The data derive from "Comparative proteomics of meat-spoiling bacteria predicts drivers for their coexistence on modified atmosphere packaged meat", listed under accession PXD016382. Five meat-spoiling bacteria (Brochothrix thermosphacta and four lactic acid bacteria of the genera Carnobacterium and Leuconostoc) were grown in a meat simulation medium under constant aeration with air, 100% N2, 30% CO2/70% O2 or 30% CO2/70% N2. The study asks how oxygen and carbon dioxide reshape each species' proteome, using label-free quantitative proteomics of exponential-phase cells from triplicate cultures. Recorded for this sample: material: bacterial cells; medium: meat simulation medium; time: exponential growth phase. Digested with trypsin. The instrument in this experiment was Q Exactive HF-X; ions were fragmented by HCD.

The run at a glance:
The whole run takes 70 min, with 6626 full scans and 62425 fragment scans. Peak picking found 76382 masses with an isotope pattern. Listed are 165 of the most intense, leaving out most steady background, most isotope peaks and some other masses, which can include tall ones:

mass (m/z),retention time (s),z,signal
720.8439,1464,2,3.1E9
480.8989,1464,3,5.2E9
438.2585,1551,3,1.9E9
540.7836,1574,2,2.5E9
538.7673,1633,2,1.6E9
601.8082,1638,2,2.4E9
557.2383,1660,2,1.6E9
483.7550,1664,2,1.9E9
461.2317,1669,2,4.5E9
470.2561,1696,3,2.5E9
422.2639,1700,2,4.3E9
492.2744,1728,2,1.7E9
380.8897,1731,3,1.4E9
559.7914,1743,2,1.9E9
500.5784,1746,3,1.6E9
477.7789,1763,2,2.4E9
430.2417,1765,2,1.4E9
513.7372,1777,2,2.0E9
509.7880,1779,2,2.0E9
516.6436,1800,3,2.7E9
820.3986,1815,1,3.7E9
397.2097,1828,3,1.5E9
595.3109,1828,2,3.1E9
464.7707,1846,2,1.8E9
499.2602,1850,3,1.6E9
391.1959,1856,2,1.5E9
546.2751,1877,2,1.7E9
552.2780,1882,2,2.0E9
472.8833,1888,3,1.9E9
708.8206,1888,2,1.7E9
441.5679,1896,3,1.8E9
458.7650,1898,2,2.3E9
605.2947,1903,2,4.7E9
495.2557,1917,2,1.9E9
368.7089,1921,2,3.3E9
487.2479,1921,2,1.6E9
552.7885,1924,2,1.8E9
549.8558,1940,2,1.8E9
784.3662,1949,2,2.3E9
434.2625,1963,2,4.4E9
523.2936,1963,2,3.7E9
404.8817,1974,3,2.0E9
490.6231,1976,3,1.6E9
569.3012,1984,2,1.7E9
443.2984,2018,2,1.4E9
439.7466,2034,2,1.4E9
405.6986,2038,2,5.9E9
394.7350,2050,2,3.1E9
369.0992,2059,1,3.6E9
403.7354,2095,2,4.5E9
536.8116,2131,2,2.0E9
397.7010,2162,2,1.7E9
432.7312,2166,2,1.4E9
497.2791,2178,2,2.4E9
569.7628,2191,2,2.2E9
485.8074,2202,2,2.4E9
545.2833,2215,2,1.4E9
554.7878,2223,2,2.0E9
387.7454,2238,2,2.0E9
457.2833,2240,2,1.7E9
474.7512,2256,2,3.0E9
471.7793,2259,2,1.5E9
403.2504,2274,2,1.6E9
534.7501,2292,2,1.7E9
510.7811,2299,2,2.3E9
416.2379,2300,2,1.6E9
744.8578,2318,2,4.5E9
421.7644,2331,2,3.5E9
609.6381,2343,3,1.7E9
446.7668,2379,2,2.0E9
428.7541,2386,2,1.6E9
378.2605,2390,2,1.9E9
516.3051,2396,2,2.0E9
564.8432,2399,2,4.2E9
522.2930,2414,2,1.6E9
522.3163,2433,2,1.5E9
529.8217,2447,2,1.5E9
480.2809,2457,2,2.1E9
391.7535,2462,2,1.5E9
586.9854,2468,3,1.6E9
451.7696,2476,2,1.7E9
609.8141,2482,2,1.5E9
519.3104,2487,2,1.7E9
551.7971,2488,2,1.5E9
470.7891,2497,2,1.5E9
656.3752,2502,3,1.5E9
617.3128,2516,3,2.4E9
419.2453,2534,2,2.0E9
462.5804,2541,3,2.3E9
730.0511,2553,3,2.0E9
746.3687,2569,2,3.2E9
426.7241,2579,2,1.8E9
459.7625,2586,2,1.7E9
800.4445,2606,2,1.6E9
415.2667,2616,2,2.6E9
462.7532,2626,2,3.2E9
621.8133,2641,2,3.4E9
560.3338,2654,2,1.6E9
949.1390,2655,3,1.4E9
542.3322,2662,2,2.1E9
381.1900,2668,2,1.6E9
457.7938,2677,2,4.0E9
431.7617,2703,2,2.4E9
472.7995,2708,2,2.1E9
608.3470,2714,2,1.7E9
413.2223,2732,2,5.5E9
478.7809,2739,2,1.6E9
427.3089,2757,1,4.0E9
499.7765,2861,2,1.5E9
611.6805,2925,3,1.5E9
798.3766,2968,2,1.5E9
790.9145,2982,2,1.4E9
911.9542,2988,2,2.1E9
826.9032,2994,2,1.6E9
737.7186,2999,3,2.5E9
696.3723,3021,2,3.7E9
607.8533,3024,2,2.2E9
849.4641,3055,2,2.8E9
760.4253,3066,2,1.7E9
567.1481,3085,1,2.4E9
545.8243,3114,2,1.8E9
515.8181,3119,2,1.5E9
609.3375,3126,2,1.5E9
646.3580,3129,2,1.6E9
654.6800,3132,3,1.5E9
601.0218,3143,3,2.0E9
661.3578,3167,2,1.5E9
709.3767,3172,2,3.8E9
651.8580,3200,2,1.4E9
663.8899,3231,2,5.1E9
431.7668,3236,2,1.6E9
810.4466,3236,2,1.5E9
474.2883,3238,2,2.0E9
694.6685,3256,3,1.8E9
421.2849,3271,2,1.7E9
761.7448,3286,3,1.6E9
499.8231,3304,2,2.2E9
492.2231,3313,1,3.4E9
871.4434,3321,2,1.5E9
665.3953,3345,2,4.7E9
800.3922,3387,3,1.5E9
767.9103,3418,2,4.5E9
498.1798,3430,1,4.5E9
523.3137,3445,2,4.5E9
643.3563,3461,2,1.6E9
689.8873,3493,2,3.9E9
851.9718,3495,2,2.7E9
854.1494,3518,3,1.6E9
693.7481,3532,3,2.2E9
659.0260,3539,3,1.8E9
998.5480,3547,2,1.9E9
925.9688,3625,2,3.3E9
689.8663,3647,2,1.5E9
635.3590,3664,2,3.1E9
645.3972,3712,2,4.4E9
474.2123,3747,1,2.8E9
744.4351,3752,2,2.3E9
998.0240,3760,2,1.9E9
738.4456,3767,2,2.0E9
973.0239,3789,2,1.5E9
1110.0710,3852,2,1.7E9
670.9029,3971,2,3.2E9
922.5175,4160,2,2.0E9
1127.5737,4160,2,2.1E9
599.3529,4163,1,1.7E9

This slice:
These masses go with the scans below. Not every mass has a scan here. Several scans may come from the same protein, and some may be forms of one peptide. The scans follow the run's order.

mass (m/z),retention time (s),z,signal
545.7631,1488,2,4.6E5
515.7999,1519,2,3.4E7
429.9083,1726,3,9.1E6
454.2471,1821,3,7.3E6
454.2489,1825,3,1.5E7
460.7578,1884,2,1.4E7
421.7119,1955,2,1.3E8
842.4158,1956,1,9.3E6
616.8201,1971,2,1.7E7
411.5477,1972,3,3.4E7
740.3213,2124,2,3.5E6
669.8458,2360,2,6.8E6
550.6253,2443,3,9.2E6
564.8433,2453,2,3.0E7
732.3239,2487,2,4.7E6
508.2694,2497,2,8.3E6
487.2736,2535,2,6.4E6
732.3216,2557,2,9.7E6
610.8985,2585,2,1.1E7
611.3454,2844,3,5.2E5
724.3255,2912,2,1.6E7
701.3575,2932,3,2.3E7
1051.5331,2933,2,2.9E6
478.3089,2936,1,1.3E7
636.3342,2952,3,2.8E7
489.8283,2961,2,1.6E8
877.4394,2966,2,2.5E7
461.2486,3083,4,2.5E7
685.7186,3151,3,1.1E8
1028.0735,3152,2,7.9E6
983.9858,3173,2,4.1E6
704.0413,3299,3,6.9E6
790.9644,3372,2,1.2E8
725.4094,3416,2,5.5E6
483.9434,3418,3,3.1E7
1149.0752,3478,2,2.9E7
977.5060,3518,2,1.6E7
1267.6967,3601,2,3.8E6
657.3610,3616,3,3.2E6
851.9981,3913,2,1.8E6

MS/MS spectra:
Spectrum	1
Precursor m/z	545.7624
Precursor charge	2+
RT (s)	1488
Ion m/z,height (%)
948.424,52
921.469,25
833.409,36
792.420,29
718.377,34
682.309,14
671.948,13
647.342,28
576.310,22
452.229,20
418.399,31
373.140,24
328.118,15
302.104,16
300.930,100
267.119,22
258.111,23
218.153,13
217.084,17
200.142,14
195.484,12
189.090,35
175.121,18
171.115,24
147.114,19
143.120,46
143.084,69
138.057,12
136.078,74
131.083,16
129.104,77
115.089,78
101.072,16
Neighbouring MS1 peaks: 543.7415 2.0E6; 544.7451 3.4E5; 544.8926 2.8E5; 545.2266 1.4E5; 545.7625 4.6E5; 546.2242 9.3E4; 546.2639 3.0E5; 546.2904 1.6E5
Assignments: 115.089 [a2+], 143.084 [b2+], 200.142 [y2-H2O+], 218.153 [y2+], 258.111 [b3+], 302.104 [internal ADD], 373.140 [b4+], 576.310 [y6+], 647.342 [y7+], 718.377 [y8+], 833.409 [y9+], 948.424 [y10+]
Best candidate: AADDAADATAKA
Probability correct: 99%
Source protein: CAP-Gly protein (RAK27_13375, A0AAW9K871)

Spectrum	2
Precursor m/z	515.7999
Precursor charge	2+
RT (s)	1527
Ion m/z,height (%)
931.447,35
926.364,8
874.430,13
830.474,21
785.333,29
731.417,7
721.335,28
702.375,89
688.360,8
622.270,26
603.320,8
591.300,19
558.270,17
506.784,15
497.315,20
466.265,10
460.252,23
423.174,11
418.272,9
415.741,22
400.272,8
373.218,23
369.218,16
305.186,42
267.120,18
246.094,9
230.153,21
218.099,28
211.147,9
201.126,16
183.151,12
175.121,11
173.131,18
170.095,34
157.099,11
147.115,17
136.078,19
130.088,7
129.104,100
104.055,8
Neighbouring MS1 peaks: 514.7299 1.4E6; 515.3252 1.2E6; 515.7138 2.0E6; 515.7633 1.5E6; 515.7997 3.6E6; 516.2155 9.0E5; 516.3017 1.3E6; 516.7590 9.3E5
Assignments: 129.104 [y1-H2O+], 130.088 [y1-NH3+], 147.115 [y1+], 173.131 [a2+], 201.126 [b2+], 369.218 [b7-H2O++], 415.741 [y7++], 466.265 [y8++], 702.375 [y6+], 830.474 [y7+]
Best candidate: VTKPSELEK
Probability correct: 99%
Source protein: Acetolactate synthase AlsS (alsS, A0AAW9KDF4)

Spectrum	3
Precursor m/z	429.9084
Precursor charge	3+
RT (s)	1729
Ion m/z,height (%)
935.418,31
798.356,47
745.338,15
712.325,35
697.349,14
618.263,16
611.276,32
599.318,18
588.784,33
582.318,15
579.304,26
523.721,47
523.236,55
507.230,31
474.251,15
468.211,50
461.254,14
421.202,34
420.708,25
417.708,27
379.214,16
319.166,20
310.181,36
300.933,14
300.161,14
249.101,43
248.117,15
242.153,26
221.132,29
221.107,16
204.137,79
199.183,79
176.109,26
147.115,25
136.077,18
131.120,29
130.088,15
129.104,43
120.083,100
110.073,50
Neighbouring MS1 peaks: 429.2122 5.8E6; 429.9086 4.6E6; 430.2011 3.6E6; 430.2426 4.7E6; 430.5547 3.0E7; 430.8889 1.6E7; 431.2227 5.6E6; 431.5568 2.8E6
Assignments: 110.073 [Imm-H], 242.153 [b2+], 417.708 [y7++], 474.251 [y8++], 579.304 [y10-NH3++], 582.318 [y5+], 697.349 [y6+]
Best candidate: LQVLHDHGVNR
Probability correct: 90%
Source protein: Heme chaperone HemW (hemW, A0AAW9JR88)
Probable second peptide in the scan: IIQHYQGMDGK, 3+, precursor 430.55. Ions: 147.115 [y1+], 204.137 [y2+], 319.166 [y3+], 507.230 [y5+], 798.356 [y7+], 935.418 [y8+]

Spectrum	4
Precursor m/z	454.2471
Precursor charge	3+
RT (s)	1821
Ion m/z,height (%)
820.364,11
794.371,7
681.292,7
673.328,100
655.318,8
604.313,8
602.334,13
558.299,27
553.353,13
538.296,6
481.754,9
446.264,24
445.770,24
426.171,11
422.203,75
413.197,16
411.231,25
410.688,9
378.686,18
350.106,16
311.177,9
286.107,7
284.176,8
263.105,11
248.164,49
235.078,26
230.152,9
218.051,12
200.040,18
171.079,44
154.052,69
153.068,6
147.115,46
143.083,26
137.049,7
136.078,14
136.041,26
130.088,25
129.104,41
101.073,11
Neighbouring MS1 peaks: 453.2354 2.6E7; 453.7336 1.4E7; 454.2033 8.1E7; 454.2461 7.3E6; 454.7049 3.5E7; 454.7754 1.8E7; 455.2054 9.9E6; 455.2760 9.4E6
Assignments: 130.088 [y1-NH3+], 147.115 [y1+], 411.231 [b4-NH3+], 604.313 [y5+]
Best candidate: ADLKESIDDARK
Probability correct: 60%
Other candidates: something unlisted, 40%
Source protein: CAP-Gly protein (RAK27_13375, A0AAW9K871), if the peptide is right

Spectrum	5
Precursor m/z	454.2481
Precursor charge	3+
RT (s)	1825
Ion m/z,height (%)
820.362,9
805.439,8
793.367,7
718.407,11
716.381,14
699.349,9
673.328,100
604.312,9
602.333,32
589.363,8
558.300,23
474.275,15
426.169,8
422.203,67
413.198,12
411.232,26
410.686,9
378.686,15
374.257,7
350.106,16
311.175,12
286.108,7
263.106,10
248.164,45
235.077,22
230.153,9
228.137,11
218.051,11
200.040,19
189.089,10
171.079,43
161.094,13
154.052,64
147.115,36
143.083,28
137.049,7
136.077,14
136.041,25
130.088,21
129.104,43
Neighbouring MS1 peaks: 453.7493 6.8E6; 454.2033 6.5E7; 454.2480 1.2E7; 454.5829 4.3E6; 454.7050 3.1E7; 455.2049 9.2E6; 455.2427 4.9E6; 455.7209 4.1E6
Assignments: 130.088 [y1-NH3+], 147.115 [y1+], 374.257 [y3+], 411.232 [b4-NH3+], 604.312 [y5+]
Best candidate: ADLKESIDDARK
Probability correct: 90%
Source protein: CAP-Gly protein (RAK27_13375, A0AAW9K871)

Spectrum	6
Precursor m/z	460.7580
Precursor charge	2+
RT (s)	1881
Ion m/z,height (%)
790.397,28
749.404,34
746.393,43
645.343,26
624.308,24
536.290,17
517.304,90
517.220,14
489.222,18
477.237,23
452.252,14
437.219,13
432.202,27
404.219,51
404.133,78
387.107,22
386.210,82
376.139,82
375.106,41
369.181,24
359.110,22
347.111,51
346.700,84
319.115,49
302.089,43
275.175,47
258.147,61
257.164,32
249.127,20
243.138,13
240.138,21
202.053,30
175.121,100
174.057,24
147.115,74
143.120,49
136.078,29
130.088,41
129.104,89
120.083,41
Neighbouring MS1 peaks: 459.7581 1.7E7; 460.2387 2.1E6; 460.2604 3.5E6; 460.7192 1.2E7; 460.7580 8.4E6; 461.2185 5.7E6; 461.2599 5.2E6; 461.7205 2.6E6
Assignments: 120.083 [Imm-F], 175.121 [y1+], 346.700 [y5++], 404.219 [y6++], 437.219 [y3+], 536.290 [y4+], 746.393 [b6+], 790.397 [y6-NH3+]
Best candidate: IDRVFDR
Probability correct: 85%
Other candidates: something unlisted, 15%
Source protein: Acetolactate synthase AlsS (alsS, A0AAW9KDF4)

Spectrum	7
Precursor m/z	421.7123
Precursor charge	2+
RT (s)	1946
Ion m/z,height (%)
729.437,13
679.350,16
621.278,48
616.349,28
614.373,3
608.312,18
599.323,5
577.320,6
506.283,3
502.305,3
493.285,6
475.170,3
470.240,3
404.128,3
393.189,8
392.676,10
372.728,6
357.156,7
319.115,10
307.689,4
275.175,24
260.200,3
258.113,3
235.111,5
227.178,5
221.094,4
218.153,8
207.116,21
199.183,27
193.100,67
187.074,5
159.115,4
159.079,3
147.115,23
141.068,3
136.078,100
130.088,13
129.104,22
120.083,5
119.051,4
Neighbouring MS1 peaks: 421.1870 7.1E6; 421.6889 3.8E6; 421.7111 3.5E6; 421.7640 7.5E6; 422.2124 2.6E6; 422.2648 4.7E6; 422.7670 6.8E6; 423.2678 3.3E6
Assignments: 120.083 [Imm-F], 129.104 [y1-H2O+], 130.088 [y1-NH3+], 136.078 [Imm-Y], 147.115 [y1+], 159.079 [internal AD-CO], 187.074 [internal AD], 207.116 [a2+], 218.153 [y2+], 235.111 [b2+], 258.113 [internal ADA], 275.175 [y3+], 493.285 [y5+], 608.312 [y6+], 679.350 [y7+]
Best candidate: YADAFGAK
Probability correct: 99%
Source protein: Acetolactate synthase AlsS (alsS, A0AAW9KDF4)

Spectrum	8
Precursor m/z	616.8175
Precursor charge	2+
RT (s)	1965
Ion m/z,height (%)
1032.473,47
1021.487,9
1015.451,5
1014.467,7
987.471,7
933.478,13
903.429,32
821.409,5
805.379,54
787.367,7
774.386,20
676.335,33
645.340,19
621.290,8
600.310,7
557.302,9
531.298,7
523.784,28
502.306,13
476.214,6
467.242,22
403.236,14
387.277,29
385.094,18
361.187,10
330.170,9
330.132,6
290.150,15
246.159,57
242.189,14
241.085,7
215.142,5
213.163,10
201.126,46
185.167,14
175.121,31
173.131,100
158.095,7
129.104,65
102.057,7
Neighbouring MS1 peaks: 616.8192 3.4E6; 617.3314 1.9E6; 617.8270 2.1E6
Assignments: 102.057 [Imm-E], 158.095 [y1-NH3+], 175.121 [y1+], 246.159 [y2+], 361.187 [y3+], 467.242 [y8++], 476.214 [y4+], 523.784 [y9++], 557.302 [b5+], 676.335 [y6+], 787.367 [y7-H2O+], 805.379 [y7+], 933.478 [y8+], 987.471 [b9+]
Best candidate: ADLKESIDDAR
Probability correct: 99%
Source protein: CAP-Gly protein (RAK27_13375, A0AAW9K871)
Probable second peptide in the scan: SLEEENQLDR, 2+, precursor 616.80. Ions: 201.126 [b2+], 290.150 [y2+], 330.170 [b3+], 403.236 [y3+], 531.298 [y4+], 645.340 [y5+], 774.386 [y6+], 903.429 [y7+], 1032.473 [y8+]

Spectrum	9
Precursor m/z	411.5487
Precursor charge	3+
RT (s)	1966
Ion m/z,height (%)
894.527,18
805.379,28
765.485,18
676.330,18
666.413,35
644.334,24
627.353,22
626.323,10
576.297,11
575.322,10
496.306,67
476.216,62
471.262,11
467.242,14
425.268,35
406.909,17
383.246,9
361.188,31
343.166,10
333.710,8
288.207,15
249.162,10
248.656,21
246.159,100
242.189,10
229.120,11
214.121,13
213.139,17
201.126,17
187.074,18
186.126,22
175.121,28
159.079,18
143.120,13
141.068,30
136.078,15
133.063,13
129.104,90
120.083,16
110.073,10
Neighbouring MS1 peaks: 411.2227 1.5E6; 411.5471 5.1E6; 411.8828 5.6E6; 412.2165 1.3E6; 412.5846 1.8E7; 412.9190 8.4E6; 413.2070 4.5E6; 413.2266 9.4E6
The same neutral mass as scan 8, in a different charge state and at about the same time. The peaks in common include scan 8's y1+, y2+, y3+, y4+, y6+, y7+ and y8++.
Assignments: 159.079 [a2+], 175.121 [y1+], 187.074 [b2+], 246.159 [y2+], 361.188 [y3+], 467.242 [y8++], 476.216 [y4+], 626.323 [b6-H2O+], 644.334 [b6+], 676.330 [y6+], 805.379 [y7+]
Best candidate: ADLKESIDDAR
Probability correct: 99%
Source protein: CAP-Gly protein (RAK27_13375, A0AAW9K871)

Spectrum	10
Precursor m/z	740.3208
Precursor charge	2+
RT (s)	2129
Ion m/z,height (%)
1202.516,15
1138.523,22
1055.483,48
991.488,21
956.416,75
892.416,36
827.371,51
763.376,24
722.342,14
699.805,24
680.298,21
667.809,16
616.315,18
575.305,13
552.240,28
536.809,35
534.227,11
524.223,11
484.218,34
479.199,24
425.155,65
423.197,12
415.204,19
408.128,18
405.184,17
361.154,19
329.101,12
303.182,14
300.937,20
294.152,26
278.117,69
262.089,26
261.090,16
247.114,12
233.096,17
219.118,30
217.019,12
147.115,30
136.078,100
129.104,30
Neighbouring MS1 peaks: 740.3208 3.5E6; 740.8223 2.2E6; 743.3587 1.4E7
Assignments: 129.104 [y1-H2O+], 136.078 [Imm-Y], 147.115 [y1+], 219.118 [internal M(+15.99)V-CO], 247.114 [internal M(+15.99)V], 261.090 [b2-NH3+], 262.089 [internal NM(+15.99)], 278.117 [b2+], 294.152 [y2+], 361.154 [b3-CH4SO+], 405.184 [y3-H2O+], 408.128 [b3-NH3+], 423.197 [y3+], 425.155 [b3+], 524.223 [b4+], 534.227 [y4-H2O+], 552.240 [y4+], 680.298 [y5+], 763.376 [y6-CH4SO+], 827.371 [y6+], 892.416 [y7-CH4SO+], 956.416 [y7+], 991.488 [y8-CH4SO+], 1055.483 [y8+], 1138.523 [y9-CH4SO+], 1202.516 [y9+]
Best candidate: YNM(+15.99)VEFQEEM(+15.99)K
Probability correct: 99%
Source protein: Acetolactate synthase AlsS (alsS, A0AAW9KDF4)

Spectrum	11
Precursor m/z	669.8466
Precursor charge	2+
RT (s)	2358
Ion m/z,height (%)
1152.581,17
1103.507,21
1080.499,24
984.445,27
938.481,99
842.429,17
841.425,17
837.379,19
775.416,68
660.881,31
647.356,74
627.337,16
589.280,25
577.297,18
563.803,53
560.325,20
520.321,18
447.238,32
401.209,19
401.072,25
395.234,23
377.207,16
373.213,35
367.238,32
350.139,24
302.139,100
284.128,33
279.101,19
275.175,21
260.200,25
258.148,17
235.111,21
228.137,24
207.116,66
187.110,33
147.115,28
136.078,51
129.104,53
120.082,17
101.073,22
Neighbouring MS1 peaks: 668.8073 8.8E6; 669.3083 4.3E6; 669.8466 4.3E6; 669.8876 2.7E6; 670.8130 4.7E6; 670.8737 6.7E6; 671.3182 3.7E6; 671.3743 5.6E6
Assignments: 101.073 [Imm-Q], 136.078 [Imm-Y], 187.110 [b2+], 284.128 [b3-H2O+], 302.139 [b3+], 373.213 [a4+], 401.209 [b4+], 447.238 [y4+], 560.325 [y5+], 647.356 [y6+], 775.416 [y7+], 938.481 [y8+], 1152.581 [y10+]
Best candidate: VSDVYQSISNAR
Probability correct: 99%
Source protein: Heme chaperone HemW (hemW, A0AAW9JR88)

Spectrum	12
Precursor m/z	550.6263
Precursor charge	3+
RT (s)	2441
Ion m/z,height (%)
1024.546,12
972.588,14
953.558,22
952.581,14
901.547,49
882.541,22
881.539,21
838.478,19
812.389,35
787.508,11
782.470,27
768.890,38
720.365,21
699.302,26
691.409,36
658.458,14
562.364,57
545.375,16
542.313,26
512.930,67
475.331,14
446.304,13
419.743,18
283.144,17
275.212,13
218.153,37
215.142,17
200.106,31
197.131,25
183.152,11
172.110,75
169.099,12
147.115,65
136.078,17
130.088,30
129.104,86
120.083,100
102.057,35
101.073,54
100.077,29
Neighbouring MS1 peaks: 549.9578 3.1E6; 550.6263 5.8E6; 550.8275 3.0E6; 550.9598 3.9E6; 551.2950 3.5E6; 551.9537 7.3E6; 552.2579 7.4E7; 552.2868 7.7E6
Assignments: 101.073 [Imm-Q], 102.057 [Imm-E], 120.083 [Imm-F], 129.104 [y1-H2O+], 130.088 [y1-NH3+], 147.115 [y1+], 183.152 [a2+], 275.212 [y2+], 283.144 [internal PGQ], 419.743 [y7++], 475.331 [y4+], 512.930 [y14+++], 562.364 [y5+], 691.409 [y6+], 720.365 [y13++], 768.890 [y14++], 812.389 [b8+], 838.478 [y7+], 1024.546 [y9+]
Best candidate: LPGQTEADFESSLKK
Probability correct: 99%
Source protein: Heme chaperone HemW (hemW, A0AAW9JR88)

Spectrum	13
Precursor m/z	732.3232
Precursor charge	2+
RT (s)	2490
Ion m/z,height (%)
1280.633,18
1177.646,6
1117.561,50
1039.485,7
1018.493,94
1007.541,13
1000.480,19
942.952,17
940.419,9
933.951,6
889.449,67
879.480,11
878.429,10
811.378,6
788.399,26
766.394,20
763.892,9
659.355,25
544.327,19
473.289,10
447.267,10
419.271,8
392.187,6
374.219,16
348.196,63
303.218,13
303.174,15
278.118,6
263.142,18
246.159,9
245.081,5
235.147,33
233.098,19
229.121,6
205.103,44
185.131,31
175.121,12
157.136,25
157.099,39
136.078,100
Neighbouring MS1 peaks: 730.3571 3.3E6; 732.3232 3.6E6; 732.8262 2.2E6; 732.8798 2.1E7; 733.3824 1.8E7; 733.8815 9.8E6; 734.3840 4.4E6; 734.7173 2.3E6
Against scan 10, the neutral mass is about 16.00 Da lighter. Recurring here: scan 10's b2+. Moved by the same mass: that scan's y6+ to 811.378, y7+ to 940.419, y8+ to 1039.485.
Assignments: 136.078 [Imm-Y], 278.118 [b2+], 811.378 [y6+], 940.419 [y7+], 1039.485 [y8+]
Best candidate: YNM(+15.99)VEFQEEMK
Probability correct: 90%
Source protein: Acetolactate synthase AlsS (alsS, A0AAW9KDF4)

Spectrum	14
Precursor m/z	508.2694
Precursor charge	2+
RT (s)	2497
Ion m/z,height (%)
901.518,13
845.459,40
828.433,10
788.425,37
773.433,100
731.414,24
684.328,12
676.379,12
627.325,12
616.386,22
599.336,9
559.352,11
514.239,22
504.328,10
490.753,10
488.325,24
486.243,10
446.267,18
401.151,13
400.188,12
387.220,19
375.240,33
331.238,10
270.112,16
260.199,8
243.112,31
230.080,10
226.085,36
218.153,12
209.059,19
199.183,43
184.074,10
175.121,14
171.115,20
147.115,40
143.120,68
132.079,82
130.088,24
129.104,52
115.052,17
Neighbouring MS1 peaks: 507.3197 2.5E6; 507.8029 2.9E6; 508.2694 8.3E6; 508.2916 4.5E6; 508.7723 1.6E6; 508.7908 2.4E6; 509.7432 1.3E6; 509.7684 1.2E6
Assignments: 129.104 [y1-H2O+], 130.088 [y1-NH3+], 147.115 [y1+], 226.085 [b2-NH3+], 243.112 [b2+], 260.199 [y2+], 270.112 [internal PGD], 387.220 [y7++], 401.151 [internal PGDM], 504.328 [y4+], 514.239 [internal PGDML], 627.325 [internal PGDMLL], 676.379 [y6+], 773.433 [y7+]
Best candidate: NQPGDMLLK
Probability correct: 90%
Source protein: Acetolactate synthase AlsS (alsS, A0AAW9KDF4)

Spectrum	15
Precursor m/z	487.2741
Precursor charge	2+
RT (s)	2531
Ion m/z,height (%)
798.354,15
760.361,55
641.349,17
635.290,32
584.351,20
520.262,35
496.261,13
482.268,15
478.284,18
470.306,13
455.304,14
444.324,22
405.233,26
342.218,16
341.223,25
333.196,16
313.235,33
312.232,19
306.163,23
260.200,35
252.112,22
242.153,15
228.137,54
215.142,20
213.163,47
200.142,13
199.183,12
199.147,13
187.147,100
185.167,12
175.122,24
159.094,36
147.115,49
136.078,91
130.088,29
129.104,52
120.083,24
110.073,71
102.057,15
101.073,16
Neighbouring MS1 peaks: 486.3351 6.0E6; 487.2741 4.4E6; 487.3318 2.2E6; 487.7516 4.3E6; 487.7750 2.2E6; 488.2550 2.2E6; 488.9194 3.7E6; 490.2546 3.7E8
Assignments: 110.073 [Imm-H], 129.104 [y1-H2O+], 130.088 [y1-NH3+], 136.078 [Imm-Y], 147.115 [y1+], 159.094 [Imm-W], 252.112 [b2+], 333.196 [y2+], 341.223 [internal NLI], 478.284 [b4+], 496.261 [y3+], 641.349 [b5+]
Best candidate: HNLIYWK
Probability correct: 98%
Source protein: Heme chaperone HemW (hemW, A0AAW9JR88)

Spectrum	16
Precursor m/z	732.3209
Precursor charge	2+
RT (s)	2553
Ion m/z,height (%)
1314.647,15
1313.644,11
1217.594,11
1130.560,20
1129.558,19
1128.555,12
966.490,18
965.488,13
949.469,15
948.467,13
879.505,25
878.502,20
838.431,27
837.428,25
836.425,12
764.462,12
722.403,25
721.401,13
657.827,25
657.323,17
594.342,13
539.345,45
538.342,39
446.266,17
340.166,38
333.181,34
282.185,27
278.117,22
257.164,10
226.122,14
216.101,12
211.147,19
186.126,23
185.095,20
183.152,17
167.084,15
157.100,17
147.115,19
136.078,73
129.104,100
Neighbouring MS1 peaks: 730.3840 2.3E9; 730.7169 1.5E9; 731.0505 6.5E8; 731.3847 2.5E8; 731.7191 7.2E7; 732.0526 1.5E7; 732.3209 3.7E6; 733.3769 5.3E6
Assignments: 136.078 [Imm-Y], 147.115 [y1+], 278.117 [b2+]
Best candidate: YNMVEFQEEM(+15.99)K
Probability correct: 35%
Other candidates: YNM(+15.99)VEFQEEMK, 25%; something unlisted, 40%
Positional isomers that this scan does not fully resolve.
Source protein: Acetolactate synthase AlsS (alsS, A0AAW9KDF4), if the peptide is right

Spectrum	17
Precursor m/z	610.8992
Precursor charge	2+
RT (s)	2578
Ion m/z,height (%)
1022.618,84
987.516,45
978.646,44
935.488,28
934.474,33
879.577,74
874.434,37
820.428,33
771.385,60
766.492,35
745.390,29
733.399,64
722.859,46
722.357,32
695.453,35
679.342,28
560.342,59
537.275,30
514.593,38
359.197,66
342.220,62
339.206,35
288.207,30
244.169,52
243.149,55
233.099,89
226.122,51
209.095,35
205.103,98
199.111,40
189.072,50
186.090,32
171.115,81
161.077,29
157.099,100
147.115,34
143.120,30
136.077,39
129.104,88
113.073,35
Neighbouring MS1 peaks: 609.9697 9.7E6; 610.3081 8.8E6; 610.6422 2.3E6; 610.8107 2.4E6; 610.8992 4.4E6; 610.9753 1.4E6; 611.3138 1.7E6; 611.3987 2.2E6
Assignments: 129.104 [y1-H2O+], 147.115 [y1+], 226.122 [b2-NH3+], 243.149 [b2+], 244.169 [y2+], 339.206 [internal PLQ], 342.220 [b3+], 695.453 [y6+], 766.492 [y7+], 879.577 [y8+], 978.646 [y9+]
Best candidate: NKVIAPLQIPK
Probability correct: 99%
Source protein: Acetolactate synthase AlsS (alsS, A0AAW9KDF4)
Probable second peptide in the scan: DGLNSPVFEGGK, 2+, precursor 610.31. Ions: 537.275 [y5+], 733.399 [y7+], 820.428 [y8+], 934.474 [y9+]

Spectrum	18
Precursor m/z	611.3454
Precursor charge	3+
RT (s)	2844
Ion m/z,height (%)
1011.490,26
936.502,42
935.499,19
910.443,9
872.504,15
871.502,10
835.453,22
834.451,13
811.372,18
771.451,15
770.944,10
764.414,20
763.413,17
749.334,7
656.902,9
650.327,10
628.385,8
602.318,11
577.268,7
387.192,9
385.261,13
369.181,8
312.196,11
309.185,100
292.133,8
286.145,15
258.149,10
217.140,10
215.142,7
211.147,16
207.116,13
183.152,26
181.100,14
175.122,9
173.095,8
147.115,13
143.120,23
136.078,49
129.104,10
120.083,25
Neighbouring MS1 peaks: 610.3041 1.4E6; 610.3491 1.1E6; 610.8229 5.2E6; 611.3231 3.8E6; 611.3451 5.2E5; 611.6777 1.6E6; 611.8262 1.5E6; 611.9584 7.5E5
Assignments: 136.078 [Imm-Y], 175.122 [y1+], 292.133 [b2+], 385.261 [y3+], 628.385 [y10++], 656.902 [y11++], 770.944 [y13++], 771.451 [y13++ isotope]
Best candidate: YQNNGPIQQYLKPLR
Probability correct: 90%
Source protein: Heme chaperone HemW (hemW, A0AAW9JR88)
Probable second peptide in the scan: DGITALQM(+15.99)DIK, 2+, precursor 610.82. Ions: 147.115 [y1+], 286.145 [b3+], 387.192 [b4+], 650.327 [y5+], 763.413 [y6+], 834.451 [y7+], 935.499 [y8+]

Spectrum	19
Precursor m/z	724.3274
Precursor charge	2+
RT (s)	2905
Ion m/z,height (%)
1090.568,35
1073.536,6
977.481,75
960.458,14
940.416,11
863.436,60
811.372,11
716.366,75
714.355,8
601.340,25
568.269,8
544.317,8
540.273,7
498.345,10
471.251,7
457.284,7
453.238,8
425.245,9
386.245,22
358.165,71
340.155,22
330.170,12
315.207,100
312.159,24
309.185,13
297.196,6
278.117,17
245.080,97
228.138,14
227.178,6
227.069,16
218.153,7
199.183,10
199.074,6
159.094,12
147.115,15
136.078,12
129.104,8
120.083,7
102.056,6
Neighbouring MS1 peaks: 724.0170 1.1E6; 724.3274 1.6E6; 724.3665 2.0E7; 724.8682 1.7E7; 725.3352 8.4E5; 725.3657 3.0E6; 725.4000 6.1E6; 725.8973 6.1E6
Compared with scan 13, the neutral mass is about 15.99 Da lighter. The peaks in common include that scan's b2+, y6+ and y7+.
Assignments: 102.056 [Imm-E], 120.083 [Imm-F], 136.078 [Imm-Y], 147.115 [y1+], 278.117 [b2+], 811.372 [y6+], 940.416 [y7+]
Best candidate: YNMVEFQEEMK
Probability correct: 90%
Source protein: Acetolactate synthase AlsS (alsS, A0AAW9KDF4)

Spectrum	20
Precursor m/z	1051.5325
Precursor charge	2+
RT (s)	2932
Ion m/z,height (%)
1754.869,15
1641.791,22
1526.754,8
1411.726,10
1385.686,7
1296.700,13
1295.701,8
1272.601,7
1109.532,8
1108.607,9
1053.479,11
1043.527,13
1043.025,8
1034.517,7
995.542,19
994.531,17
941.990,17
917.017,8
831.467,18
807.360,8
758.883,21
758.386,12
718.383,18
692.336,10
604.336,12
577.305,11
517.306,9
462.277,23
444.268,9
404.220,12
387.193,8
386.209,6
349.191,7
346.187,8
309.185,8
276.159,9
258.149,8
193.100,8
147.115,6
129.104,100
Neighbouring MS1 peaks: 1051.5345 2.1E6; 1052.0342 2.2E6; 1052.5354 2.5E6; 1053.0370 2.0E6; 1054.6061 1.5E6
Assignments: 129.104 [y1-H2O+], 147.115 [y1+], 193.100 [a2+], 258.149 [y2-H2O+], 276.159 [y2+], 349.191 [b3+], 386.209 [y3-H2O+], 387.193 [y3-NH3+], 404.220 [y3+], 444.268 [b4-H2O+], 462.277 [b4+], 517.306 [y4+], 577.305 [b5+], 604.336 [y5+], 692.336 [b6+], 718.383 [y6+], 807.360 [b7+], 831.467 [y7+], 994.531 [y8+], 995.542 [y8+ isotope], 1043.025 [prec-NH3++], 1043.527 [prec-NH3++ isotope], 1295.701 [y11+]
Best candidate: GYKLDDDSTLYLNSLQEK
Probability correct: 99%
Source protein: Acetolactate synthase AlsS (alsS, A0AAW9KDF4)

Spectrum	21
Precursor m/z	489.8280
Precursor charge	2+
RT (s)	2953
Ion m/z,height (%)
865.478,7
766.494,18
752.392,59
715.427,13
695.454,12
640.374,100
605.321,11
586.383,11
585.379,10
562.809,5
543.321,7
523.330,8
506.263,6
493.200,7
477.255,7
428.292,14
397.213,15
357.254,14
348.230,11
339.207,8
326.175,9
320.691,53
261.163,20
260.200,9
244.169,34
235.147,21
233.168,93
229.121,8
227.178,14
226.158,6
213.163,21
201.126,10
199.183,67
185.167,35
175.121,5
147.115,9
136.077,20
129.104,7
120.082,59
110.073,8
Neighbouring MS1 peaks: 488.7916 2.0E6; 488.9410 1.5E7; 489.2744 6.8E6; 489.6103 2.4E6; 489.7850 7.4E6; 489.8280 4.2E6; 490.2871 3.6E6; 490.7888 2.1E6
Relative to scan 17, the neutral mass is about 242.14 Da lighter. Recurring here: scan 17's y1+, y2+, y6+ and y7+.
Assignments: 129.104 [y1-H2O+], 147.115 [y1+], 185.167 [a2+], 213.163 [b2+], 226.158 [y2-H2O+], 244.169 [y2+], 348.230 [y6++], 357.254 [y3+], 695.454 [y6+], 766.494 [y7+]
Best candidate: VIAPLQIPK
Probability correct: 99%
Source protein: Acetolactate synthase AlsS (alsS, A0AAW9KDF4)

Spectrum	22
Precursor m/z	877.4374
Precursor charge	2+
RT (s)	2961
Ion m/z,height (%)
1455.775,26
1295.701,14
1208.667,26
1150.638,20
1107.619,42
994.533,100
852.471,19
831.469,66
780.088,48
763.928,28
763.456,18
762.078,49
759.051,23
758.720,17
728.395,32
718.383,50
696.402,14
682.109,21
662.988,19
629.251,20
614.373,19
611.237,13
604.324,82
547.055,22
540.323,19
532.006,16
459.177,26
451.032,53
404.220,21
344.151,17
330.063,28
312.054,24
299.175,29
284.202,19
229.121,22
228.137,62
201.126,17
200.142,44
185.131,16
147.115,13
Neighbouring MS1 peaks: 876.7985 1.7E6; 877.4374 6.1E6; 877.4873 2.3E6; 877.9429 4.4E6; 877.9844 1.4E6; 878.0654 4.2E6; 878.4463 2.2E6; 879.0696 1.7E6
Relative to scan 20, this peptide measures about 348.19 Da lighter. Shared peaks include that scan's y1+, y3+, y6+, y7+, y8+ and y11+. Moved by the same mass: that scan's b5+ to 229.121 (b2+ here), b6+ to 344.151 (b3+ here), b7+ to 459.177 (b4+ here).
Assignments: 147.115 [y1+], 200.142 [internal LN-CO], 201.126 [a2+], 228.137 [internal LN], 229.121 [b2+], 344.151 [b3+], 404.220 [y3+], 459.177 [b4+], 629.251 [b6-H2O+], 718.383 [y6+], 831.469 [y7+], 994.533 [y8+], 1107.619 [y9+], 1208.667 [y10+], 1295.701 [y11+]
Best candidate: LDDDSTLYLNSLQEK
Probability correct: 99%
Source protein: Acetolactate synthase AlsS (alsS, A0AAW9KDF4)

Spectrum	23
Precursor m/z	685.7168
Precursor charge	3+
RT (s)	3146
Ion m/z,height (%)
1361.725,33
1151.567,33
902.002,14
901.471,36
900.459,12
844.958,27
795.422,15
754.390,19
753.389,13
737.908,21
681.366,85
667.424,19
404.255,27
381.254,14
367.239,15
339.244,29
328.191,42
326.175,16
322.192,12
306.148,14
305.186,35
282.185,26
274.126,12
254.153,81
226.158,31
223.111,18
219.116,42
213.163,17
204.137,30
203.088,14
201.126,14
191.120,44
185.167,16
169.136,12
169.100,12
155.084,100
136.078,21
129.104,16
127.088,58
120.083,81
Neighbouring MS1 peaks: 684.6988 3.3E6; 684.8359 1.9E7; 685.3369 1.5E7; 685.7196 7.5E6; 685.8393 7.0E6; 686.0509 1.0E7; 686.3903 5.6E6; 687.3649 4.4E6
Assignments: 127.088 [a2+], 129.104 [y1-H2O+], 136.078 [Imm-Y], 155.084 [b2+], 185.167 [internal VI-CO], 204.137 [y2+], 213.163 [internal VI], 226.158 [a3+], 254.153 [b3+], 326.175 [internal DIP], 328.191 [internal IVD], 339.244 [a4+], 367.239 [b4+], 681.366 [y12++], 737.908 [y13++], 795.422 [y14++], 844.958 [y15++], 1361.725 [y12+]
Best candidate: GPVIVDIPIDYKDNQALGK
Probability correct: 90%
Source protein: Acetolactate synthase AlsS (alsS, A0AAW9KDF4)

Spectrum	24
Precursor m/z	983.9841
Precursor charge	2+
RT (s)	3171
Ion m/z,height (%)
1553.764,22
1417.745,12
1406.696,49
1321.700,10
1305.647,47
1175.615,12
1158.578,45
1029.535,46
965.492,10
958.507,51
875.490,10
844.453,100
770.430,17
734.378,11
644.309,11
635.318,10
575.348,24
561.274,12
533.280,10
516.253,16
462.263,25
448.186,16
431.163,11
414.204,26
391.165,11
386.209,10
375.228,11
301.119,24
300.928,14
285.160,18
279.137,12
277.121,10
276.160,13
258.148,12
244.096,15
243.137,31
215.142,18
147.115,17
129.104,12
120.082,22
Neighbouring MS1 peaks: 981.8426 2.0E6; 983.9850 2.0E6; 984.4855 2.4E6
Assignments: 120.082 [Imm-F], 129.104 [y1-H2O+], 147.115 [y1+], 244.096 [internal NE], 258.148 [y2-H2O+], 276.160 [y2+], 277.121 [internal EF], 285.160 [b3+], 301.119 [internal GNE], 375.228 [y3+], 386.209 [a4+], 391.165 [internal NEF], 414.204 [b4+], 448.186 [internal GNEF], 462.263 [y4+], 533.280 [a5+], 561.274 [b5+], 575.348 [y5+], 644.309 [b6-H2O+], 844.453 [y8+], 958.507 [y9+], 1029.535 [y10+], 1158.578 [y11+], 1305.647 [y12+], 1406.696 [y13+], 1553.764 [y14+]
Best candidate: IGNEFTFEANPGDLSVEK
Probability correct: 90%
Other candidates: LGNEFTFEANPGDLSVEK, 5%
Leucine and isoleucine cannot be told apart here.
Source protein: Heme chaperone HemW (hemW, A0AAW9JR88)

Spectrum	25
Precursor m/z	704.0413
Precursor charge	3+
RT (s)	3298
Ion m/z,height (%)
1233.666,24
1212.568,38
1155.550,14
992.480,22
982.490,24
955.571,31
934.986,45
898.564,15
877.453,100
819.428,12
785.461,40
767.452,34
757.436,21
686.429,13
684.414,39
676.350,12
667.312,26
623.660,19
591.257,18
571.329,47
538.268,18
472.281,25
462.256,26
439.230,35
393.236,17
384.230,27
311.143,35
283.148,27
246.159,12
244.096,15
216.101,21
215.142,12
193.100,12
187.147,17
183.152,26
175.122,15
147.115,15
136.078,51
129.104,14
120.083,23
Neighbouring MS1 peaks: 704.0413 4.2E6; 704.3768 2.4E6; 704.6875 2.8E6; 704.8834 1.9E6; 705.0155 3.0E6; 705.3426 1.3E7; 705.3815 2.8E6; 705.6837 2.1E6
Assignments: 136.078 [Imm-Y], 175.122 [y1+], 187.147 [internal IT-CO], 215.142 [internal IT], 246.159 [y2+], 384.230 [b7-H2O++], 393.236 [b7++], 439.230 [y7++], 538.268 [y4+], 571.329 [b5+], 667.312 [y5+], 684.414 [b6+], 767.452 [b7-H2O+], 785.461 [b7+], 877.453 [y7+], 955.571 [b9+], 992.480 [y8+], 1155.550 [y9+], 1212.568 [y10+], 1233.666 [b11+]
Best candidate: RSDLVITIGYDPIEYEAR
Probability correct: 99%
Source protein: Acetolactate synthase AlsS (alsS, A0AAW9KDF4)

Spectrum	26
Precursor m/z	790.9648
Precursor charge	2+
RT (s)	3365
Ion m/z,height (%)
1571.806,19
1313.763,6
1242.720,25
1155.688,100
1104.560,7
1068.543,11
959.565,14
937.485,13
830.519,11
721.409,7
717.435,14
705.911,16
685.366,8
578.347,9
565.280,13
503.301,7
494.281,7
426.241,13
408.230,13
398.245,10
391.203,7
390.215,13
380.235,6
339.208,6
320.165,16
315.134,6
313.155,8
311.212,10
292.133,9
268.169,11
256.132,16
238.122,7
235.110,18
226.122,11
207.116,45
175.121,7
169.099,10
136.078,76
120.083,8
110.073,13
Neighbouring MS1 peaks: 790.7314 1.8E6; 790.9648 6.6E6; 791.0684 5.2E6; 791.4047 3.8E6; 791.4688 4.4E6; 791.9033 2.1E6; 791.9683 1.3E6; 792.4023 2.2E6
Assignments: 169.099 [internal PA], 175.121 [y1+], 226.122 [internal GPA], 238.122 [internal PAS-H2O], 256.132 [internal PAS], 268.169 [b3+], 311.212 [a4+], 313.155 [internal GPAS], 339.208 [b4+], 390.215 [y3+], 398.245 [a5+], 408.230 [b5-H2O+], 426.241 [b5+], 503.301 [y4+], 578.347 [y10++], 705.911 [y13++], 717.435 [y6+], 830.519 [y7+], 959.565 [y8+], 1155.688 [y10+], 1242.720 [y11+], 1313.763 [y12+]
Best candidate: LGPASPVEITLLSQR
Probability correct: 99%
Source protein: Acetolactate synthase AlsS (alsS, A0AAW9KDF4)

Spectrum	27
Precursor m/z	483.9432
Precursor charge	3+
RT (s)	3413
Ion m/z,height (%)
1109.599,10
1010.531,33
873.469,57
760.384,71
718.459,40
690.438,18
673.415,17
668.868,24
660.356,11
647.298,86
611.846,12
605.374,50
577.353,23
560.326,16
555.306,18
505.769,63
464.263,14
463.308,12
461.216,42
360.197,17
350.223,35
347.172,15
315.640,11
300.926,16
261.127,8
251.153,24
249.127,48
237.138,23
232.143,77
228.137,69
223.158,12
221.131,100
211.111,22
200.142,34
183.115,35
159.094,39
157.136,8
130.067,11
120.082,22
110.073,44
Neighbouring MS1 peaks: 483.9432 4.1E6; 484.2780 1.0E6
Assignments: 110.073 [Imm-H], 159.094 [Imm-W], 200.142 [a2+], 211.111 [b2-NH3+], 223.158 [internal HL-CO], 228.137 [b2+], 232.143 [y2+], 237.138 [internal VH], 251.153 [internal HL], 315.640 [y5-NH3++], 347.172 [y3+], 350.223 [internal IVH], 461.216 [y4+], 463.308 [internal IVHL], 505.769 [y8++], 555.306 [y9++], 560.326 [b5-NH3+], 577.353 [b5+], 611.846 [y10++], 647.298 [y5+], 660.356 [y11-NH3++], 668.868 [y11++], 673.415 [b6-NH3+], 690.438 [b6+], 760.384 [y6+], 873.469 [y7+], 1010.531 [y8+], 1109.599 [y9+]
Best candidate: LNIVHLIWNDGR
Probability correct: 99%
Source protein: Acetolactate synthase AlsS (alsS, A0AAW9KDF4)

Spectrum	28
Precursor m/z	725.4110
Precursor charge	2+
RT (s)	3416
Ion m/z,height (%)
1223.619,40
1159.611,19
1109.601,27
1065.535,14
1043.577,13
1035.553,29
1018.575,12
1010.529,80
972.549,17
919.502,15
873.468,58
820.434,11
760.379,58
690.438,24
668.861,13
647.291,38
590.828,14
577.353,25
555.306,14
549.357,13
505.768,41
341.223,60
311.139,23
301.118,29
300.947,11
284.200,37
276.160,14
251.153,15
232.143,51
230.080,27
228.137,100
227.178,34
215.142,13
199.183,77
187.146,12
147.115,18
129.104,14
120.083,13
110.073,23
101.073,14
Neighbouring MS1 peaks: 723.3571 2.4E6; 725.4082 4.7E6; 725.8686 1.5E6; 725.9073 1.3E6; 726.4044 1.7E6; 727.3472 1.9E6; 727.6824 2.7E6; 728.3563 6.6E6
The same neutral mass as scan 27, at another charge and at about the same time. Recurring here: that scan's b6+, y2+, y6+, y7+, y8+, y8++, y9+ and y9++.
Assignments: 110.073 [Imm-H], 199.183 [internal LI-CO], 227.178 [internal LI], 228.137 [b2+], 232.143 [y2+], 251.153 [internal HL], 341.223 [b3+], 505.768 [y8++], 549.357 [a5+], 555.306 [y9++], 577.353 [b5+], 690.438 [b6+], 760.379 [y6+], 873.468 [y7+], 1010.529 [y8+], 1109.601 [y9+]
Best candidate: LNIVHLIWNDGR
Probability correct: 99%
Source protein: Acetolactate synthase AlsS (alsS, A0AAW9KDF4)
Probable second peptide in the scan: DNAMVVVITNMDK, 2+, precursor 725.37. Ions: 147.115 [y1+], 230.080 [b2+], 301.118 [b3+], 820.434 [y7+], 919.502 [y8+], 1018.575 [y9+]

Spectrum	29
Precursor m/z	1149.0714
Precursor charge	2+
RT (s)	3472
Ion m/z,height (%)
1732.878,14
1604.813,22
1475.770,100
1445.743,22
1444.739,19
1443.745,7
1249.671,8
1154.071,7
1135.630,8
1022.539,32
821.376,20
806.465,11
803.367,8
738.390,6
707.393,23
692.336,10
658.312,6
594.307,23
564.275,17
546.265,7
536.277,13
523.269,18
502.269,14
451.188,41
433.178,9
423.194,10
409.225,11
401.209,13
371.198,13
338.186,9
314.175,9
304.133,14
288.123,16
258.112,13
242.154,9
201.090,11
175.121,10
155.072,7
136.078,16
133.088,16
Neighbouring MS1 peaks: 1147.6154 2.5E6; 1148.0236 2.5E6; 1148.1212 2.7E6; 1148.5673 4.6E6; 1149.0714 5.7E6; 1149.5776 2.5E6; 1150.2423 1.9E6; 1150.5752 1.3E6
Assignments: 136.078 [Imm-Y], 175.121 [y1+], 201.090 [internal AE], 242.154 [internal IQ], 258.112 [internal QE], 288.123 [internal SAE], 304.133 [b3-H2O+], 314.175 [internal AEI], 338.186 [y2+], 371.198 [internal EIQ], 401.209 [internal SAEI], 409.225 [y3+], 423.194 [a4+], 433.178 [b4-H2O+], 451.188 [b4+], 523.269 [y4+], 536.277 [a5+], 546.265 [b5-H2O+], 564.275 [b5+], 594.307 [y5+], 692.336 [b6+], 707.393 [y6+], 738.390 [y13++], 803.367 [b7-H2O+], 806.465 [y7+], 821.376 [b7+], 1022.539 [y9+], 1135.630 [y10+], 1249.671 [y11+], 1475.770 [y13+], 1604.813 [y14+], 1732.878 [y15+]
Best candidate: YSAEIQEPENISEVLANAYR selected as M+1
Probability correct: 99%
Source protein: Acetolactate synthase AlsS (alsS, A0AAW9KDF4)

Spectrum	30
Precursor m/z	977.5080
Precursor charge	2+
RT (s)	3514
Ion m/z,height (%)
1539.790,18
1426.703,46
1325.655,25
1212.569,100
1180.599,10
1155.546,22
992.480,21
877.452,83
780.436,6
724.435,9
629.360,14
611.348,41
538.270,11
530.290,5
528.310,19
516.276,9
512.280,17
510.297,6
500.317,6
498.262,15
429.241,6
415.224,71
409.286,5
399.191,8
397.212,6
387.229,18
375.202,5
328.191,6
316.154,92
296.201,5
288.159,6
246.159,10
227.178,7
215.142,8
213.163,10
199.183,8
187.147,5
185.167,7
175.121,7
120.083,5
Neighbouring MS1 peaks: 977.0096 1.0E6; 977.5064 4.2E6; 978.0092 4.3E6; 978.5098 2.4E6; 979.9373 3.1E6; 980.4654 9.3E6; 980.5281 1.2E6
Relative to scan 25, this peptide measures about 156.10 Da lighter. Recurring here: scan 25's y1+, y2+, y4+, y7+, y8+, y9+ and y10+. Shifted by that mass: that scan's b5+ to 415.224 (b4+ here), b6+ to 528.310 (b5+ here), b7+ to 629.360 (b6+ here).
Assignments: 175.121 [y1+], 185.167 [internal LV-CO], 187.147 [internal IT-CO], 213.163 [internal LV], 215.142 [internal IT], 246.159 [y2+], 288.159 [a3+], 316.154 [b3+], 328.191 [internal DLV], 375.202 [y3+], 387.229 [a4+], 397.212 [b4-H2O+], 415.224 [b4+], 500.317 [a5+], 510.297 [b5-H2O+], 528.310 [b5+], 538.270 [y4+], 611.348 [b6-H2O+], 629.360 [b6+], 724.435 [b7-H2O+], 877.452 [y7+], 992.480 [y8+], 1155.546 [y9+], 1212.569 [y10+], 1325.655 [y11+], 1426.703 [y12+], 1539.790 [y13+]
Best candidate: SDLVITIGYDPIEYEAR
Probability correct: 99%
Source protein: Acetolactate synthase AlsS (alsS, A0AAW9KDF4)

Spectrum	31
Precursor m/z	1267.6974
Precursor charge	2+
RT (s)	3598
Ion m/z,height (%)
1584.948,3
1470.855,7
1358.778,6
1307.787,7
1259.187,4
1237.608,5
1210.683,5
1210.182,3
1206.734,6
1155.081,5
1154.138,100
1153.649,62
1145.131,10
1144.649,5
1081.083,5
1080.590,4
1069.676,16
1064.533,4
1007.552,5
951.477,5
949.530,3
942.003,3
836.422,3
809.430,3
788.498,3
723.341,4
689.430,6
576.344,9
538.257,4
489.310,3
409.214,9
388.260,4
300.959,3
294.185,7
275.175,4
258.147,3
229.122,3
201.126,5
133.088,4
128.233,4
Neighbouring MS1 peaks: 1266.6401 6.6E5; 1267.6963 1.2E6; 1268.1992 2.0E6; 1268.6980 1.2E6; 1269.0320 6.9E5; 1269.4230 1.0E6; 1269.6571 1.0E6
Assignments: 201.126 [a2+], 229.122 [b2+], 258.147 [y2-NH3+], 275.175 [y2+], 294.185 [internal PPV], 388.260 [y3+], 409.214 [internal PPVD], 489.310 [y4+], 538.257 [internal PPVDE], 576.344 [y5+], 689.430 [y6+], 788.498 [y7+], 949.530 [y17++], 1064.533 [b10+], 1069.676 [y10+], 1145.131 [y21-NH3++], 1153.649 [y21++], 1206.734 [y11+], 1210.182 [y22++], 1210.683 [y22++ isotope], 1259.187 [prec-NH3++], 1307.787 [y12+], 1470.855 [y13+]
Best candidate: DIPPVDENALYTHPLAVISTLQK
Probability correct: 99%
Source protein: Acetolactate synthase AlsS (alsS, A0AAW9KDF4)

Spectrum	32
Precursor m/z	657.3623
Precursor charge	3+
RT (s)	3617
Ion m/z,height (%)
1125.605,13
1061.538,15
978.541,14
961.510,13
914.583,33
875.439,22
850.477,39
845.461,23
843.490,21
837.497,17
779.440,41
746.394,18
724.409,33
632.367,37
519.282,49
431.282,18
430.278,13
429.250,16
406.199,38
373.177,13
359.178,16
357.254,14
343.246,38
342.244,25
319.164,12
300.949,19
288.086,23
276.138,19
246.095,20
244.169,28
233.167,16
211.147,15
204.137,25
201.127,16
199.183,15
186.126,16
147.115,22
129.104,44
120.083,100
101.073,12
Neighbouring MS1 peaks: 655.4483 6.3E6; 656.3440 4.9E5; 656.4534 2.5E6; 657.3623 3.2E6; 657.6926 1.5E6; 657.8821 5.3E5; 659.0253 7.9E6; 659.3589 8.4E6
Assignments: 101.073 [Imm-Q], 120.083 [Imm-F], 129.104 [y1-H2O+], 147.115 [y1+], 186.126 [b2+], 201.127 [internal LS], 204.137 [y2+], 276.138 [internal FQ], 319.164 [y3+], 373.177 [internal LSDG], 406.199 [y4+], 429.250 [b4-NH3+], 519.282 [y5+], 632.367 [y6+], 746.394 [b7+], 779.440 [y7+], 845.461 [b8+], 850.477 [y8+], 961.510 [y9-NH3+], 978.541 [y9+], 1125.605 [y10+]
Best candidate: GKFLGNEVFQAFLLSDGK
Probability correct: 99%
Source protein: Heme chaperone HemW (hemW, A0AAW9JR88)

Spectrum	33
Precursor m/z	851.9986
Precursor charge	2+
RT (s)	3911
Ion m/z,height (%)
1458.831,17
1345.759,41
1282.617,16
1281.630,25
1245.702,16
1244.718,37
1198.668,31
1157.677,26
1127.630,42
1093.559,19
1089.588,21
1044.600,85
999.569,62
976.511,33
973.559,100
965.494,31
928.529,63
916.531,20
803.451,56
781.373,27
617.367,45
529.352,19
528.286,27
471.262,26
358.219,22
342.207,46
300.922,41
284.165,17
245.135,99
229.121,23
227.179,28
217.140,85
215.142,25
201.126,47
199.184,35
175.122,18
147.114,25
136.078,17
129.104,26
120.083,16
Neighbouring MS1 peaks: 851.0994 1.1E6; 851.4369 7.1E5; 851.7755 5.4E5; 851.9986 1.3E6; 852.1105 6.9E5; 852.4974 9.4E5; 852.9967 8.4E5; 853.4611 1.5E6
Assignments: 129.104 [y1-H2O+], 147.114 [y1+], 199.184 [internal II-CO], 201.126 [internal SL], 215.142 [internal IT], 217.140 [a2+], 227.179 [internal II], 245.135 [b2+], 358.219 [b3+], 528.286 [b5-H2O+], 617.367 [y6+], 803.451 [y7+], 916.531 [y8+], 973.559 [y9+], 1044.600 [y10+], 1157.677 [y11+], 1244.718 [y12+], 1345.759 [y13+], 1458.831 [y14+]
Best candidate: MIITSLAGLWGSNLVK
Probability correct: 99%
Source protein: CAP-Gly protein (RAK27_13375, A0AAW9K871)

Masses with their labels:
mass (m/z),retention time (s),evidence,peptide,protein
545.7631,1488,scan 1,AADDAADATAKA,CAP-Gly protein (A0AAW9K871)
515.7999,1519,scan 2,VTKPSELEK,alsS
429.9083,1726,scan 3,LQVLHDHGVNR,hemW
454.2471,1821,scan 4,ADLKESIDDARK (uncertain),"CAP-Gly protein (A0AAW9K871), if the peptide is right"
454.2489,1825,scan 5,ADLKESIDDARK,CAP-Gly protein (A0AAW9K871)
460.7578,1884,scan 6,IDRVFDR,alsS
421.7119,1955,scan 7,YADAFGAK,alsS
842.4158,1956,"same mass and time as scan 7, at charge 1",YADAFGAK,alsS
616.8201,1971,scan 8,ADLKESIDDAR,CAP-Gly protein (A0AAW9K871)
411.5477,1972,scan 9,ADLKESIDDAR,CAP-Gly protein (A0AAW9K871)
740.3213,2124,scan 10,YNM(+15.99)VEFQEEM(+15.99)K,alsS
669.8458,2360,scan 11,VSDVYQSISNAR,hemW
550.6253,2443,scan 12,LPGQTEADFESSLKK,hemW
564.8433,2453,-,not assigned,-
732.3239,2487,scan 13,YNM(+15.99)VEFQEEMK,alsS
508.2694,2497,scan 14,NQPGDMLLK,alsS
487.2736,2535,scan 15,HNLIYWK,hemW
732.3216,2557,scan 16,YNMVEFQEEM(+15.99)K (only a guess),"alsS, if the peptide is right"
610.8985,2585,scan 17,NKVIAPLQIPK,alsS
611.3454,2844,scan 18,YQNNGPIQQYLKPLR,hemW
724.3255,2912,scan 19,YNMVEFQEEMK,alsS
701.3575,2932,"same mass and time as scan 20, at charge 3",GYKLDDDSTLYLNSLQEK,alsS
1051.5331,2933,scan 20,GYKLDDDSTLYLNSLQEK,alsS
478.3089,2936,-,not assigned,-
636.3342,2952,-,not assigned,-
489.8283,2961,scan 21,VIAPLQIPK,alsS
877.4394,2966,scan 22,LDDDSTLYLNSLQEK,alsS
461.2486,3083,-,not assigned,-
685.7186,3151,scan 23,GPVIVDIPIDYKDNQALGK,alsS
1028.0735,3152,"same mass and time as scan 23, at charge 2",GPVIVDIPIDYKDNQALGK,alsS
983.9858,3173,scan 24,IGNEFTFEANPGDLSVEK,hemW
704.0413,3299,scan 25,RSDLVITIGYDPIEYEAR,alsS
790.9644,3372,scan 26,LGPASPVEITLLSQR,alsS
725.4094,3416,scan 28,LNIVHLIWNDGR,alsS
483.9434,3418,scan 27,LNIVHLIWNDGR,alsS
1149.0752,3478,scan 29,YSAEIQEPENISEVLANAYR selected as M+1,alsS
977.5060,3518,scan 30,SDLVITIGYDPIEYEAR,alsS
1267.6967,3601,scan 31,DIPPVDENALYTHPLAVISTLQK,alsS
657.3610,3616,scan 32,GKFLGNEVFQAFLLSDGK,hemW
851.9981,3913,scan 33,MIITSLAGLWGSNLVK,CAP-Gly protein (A0AAW9K871)

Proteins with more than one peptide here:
- Scans 1, 5, 8, 9 and 33: 4 peptides of CAP-Gly protein (RAK27_13375, A0AAW9K871). These scans cover residues 291-314 and 326-341 of its 349 residues. Scan 4 may belong here too.
- Scans 2, 6, 7, 10, 13, 14, 17, 19, 20, 21, 22, 23, 25, 26, 27, 28, 29, 30 and 31: 16 peptides of Acetolactate synthase AlsS (alsS, A0AAW9KDF4). These scans cover residues 32-38, 129-148, 173-198, 260-286, 333-350, 355-377, 460-482, 499-506, 510-518 and 528-546 of its 554 residues. Scan 16 may belong here too.
- Scans 3, 11, 12, 15, 18, 24 and 32: 7 peptides of Heme chaperone HemW (hemW, A0AAW9JR88). These scans cover residues 86-114, 136-147, 162-176, 248-254, 274-288 and 363-380 of its 382 residues.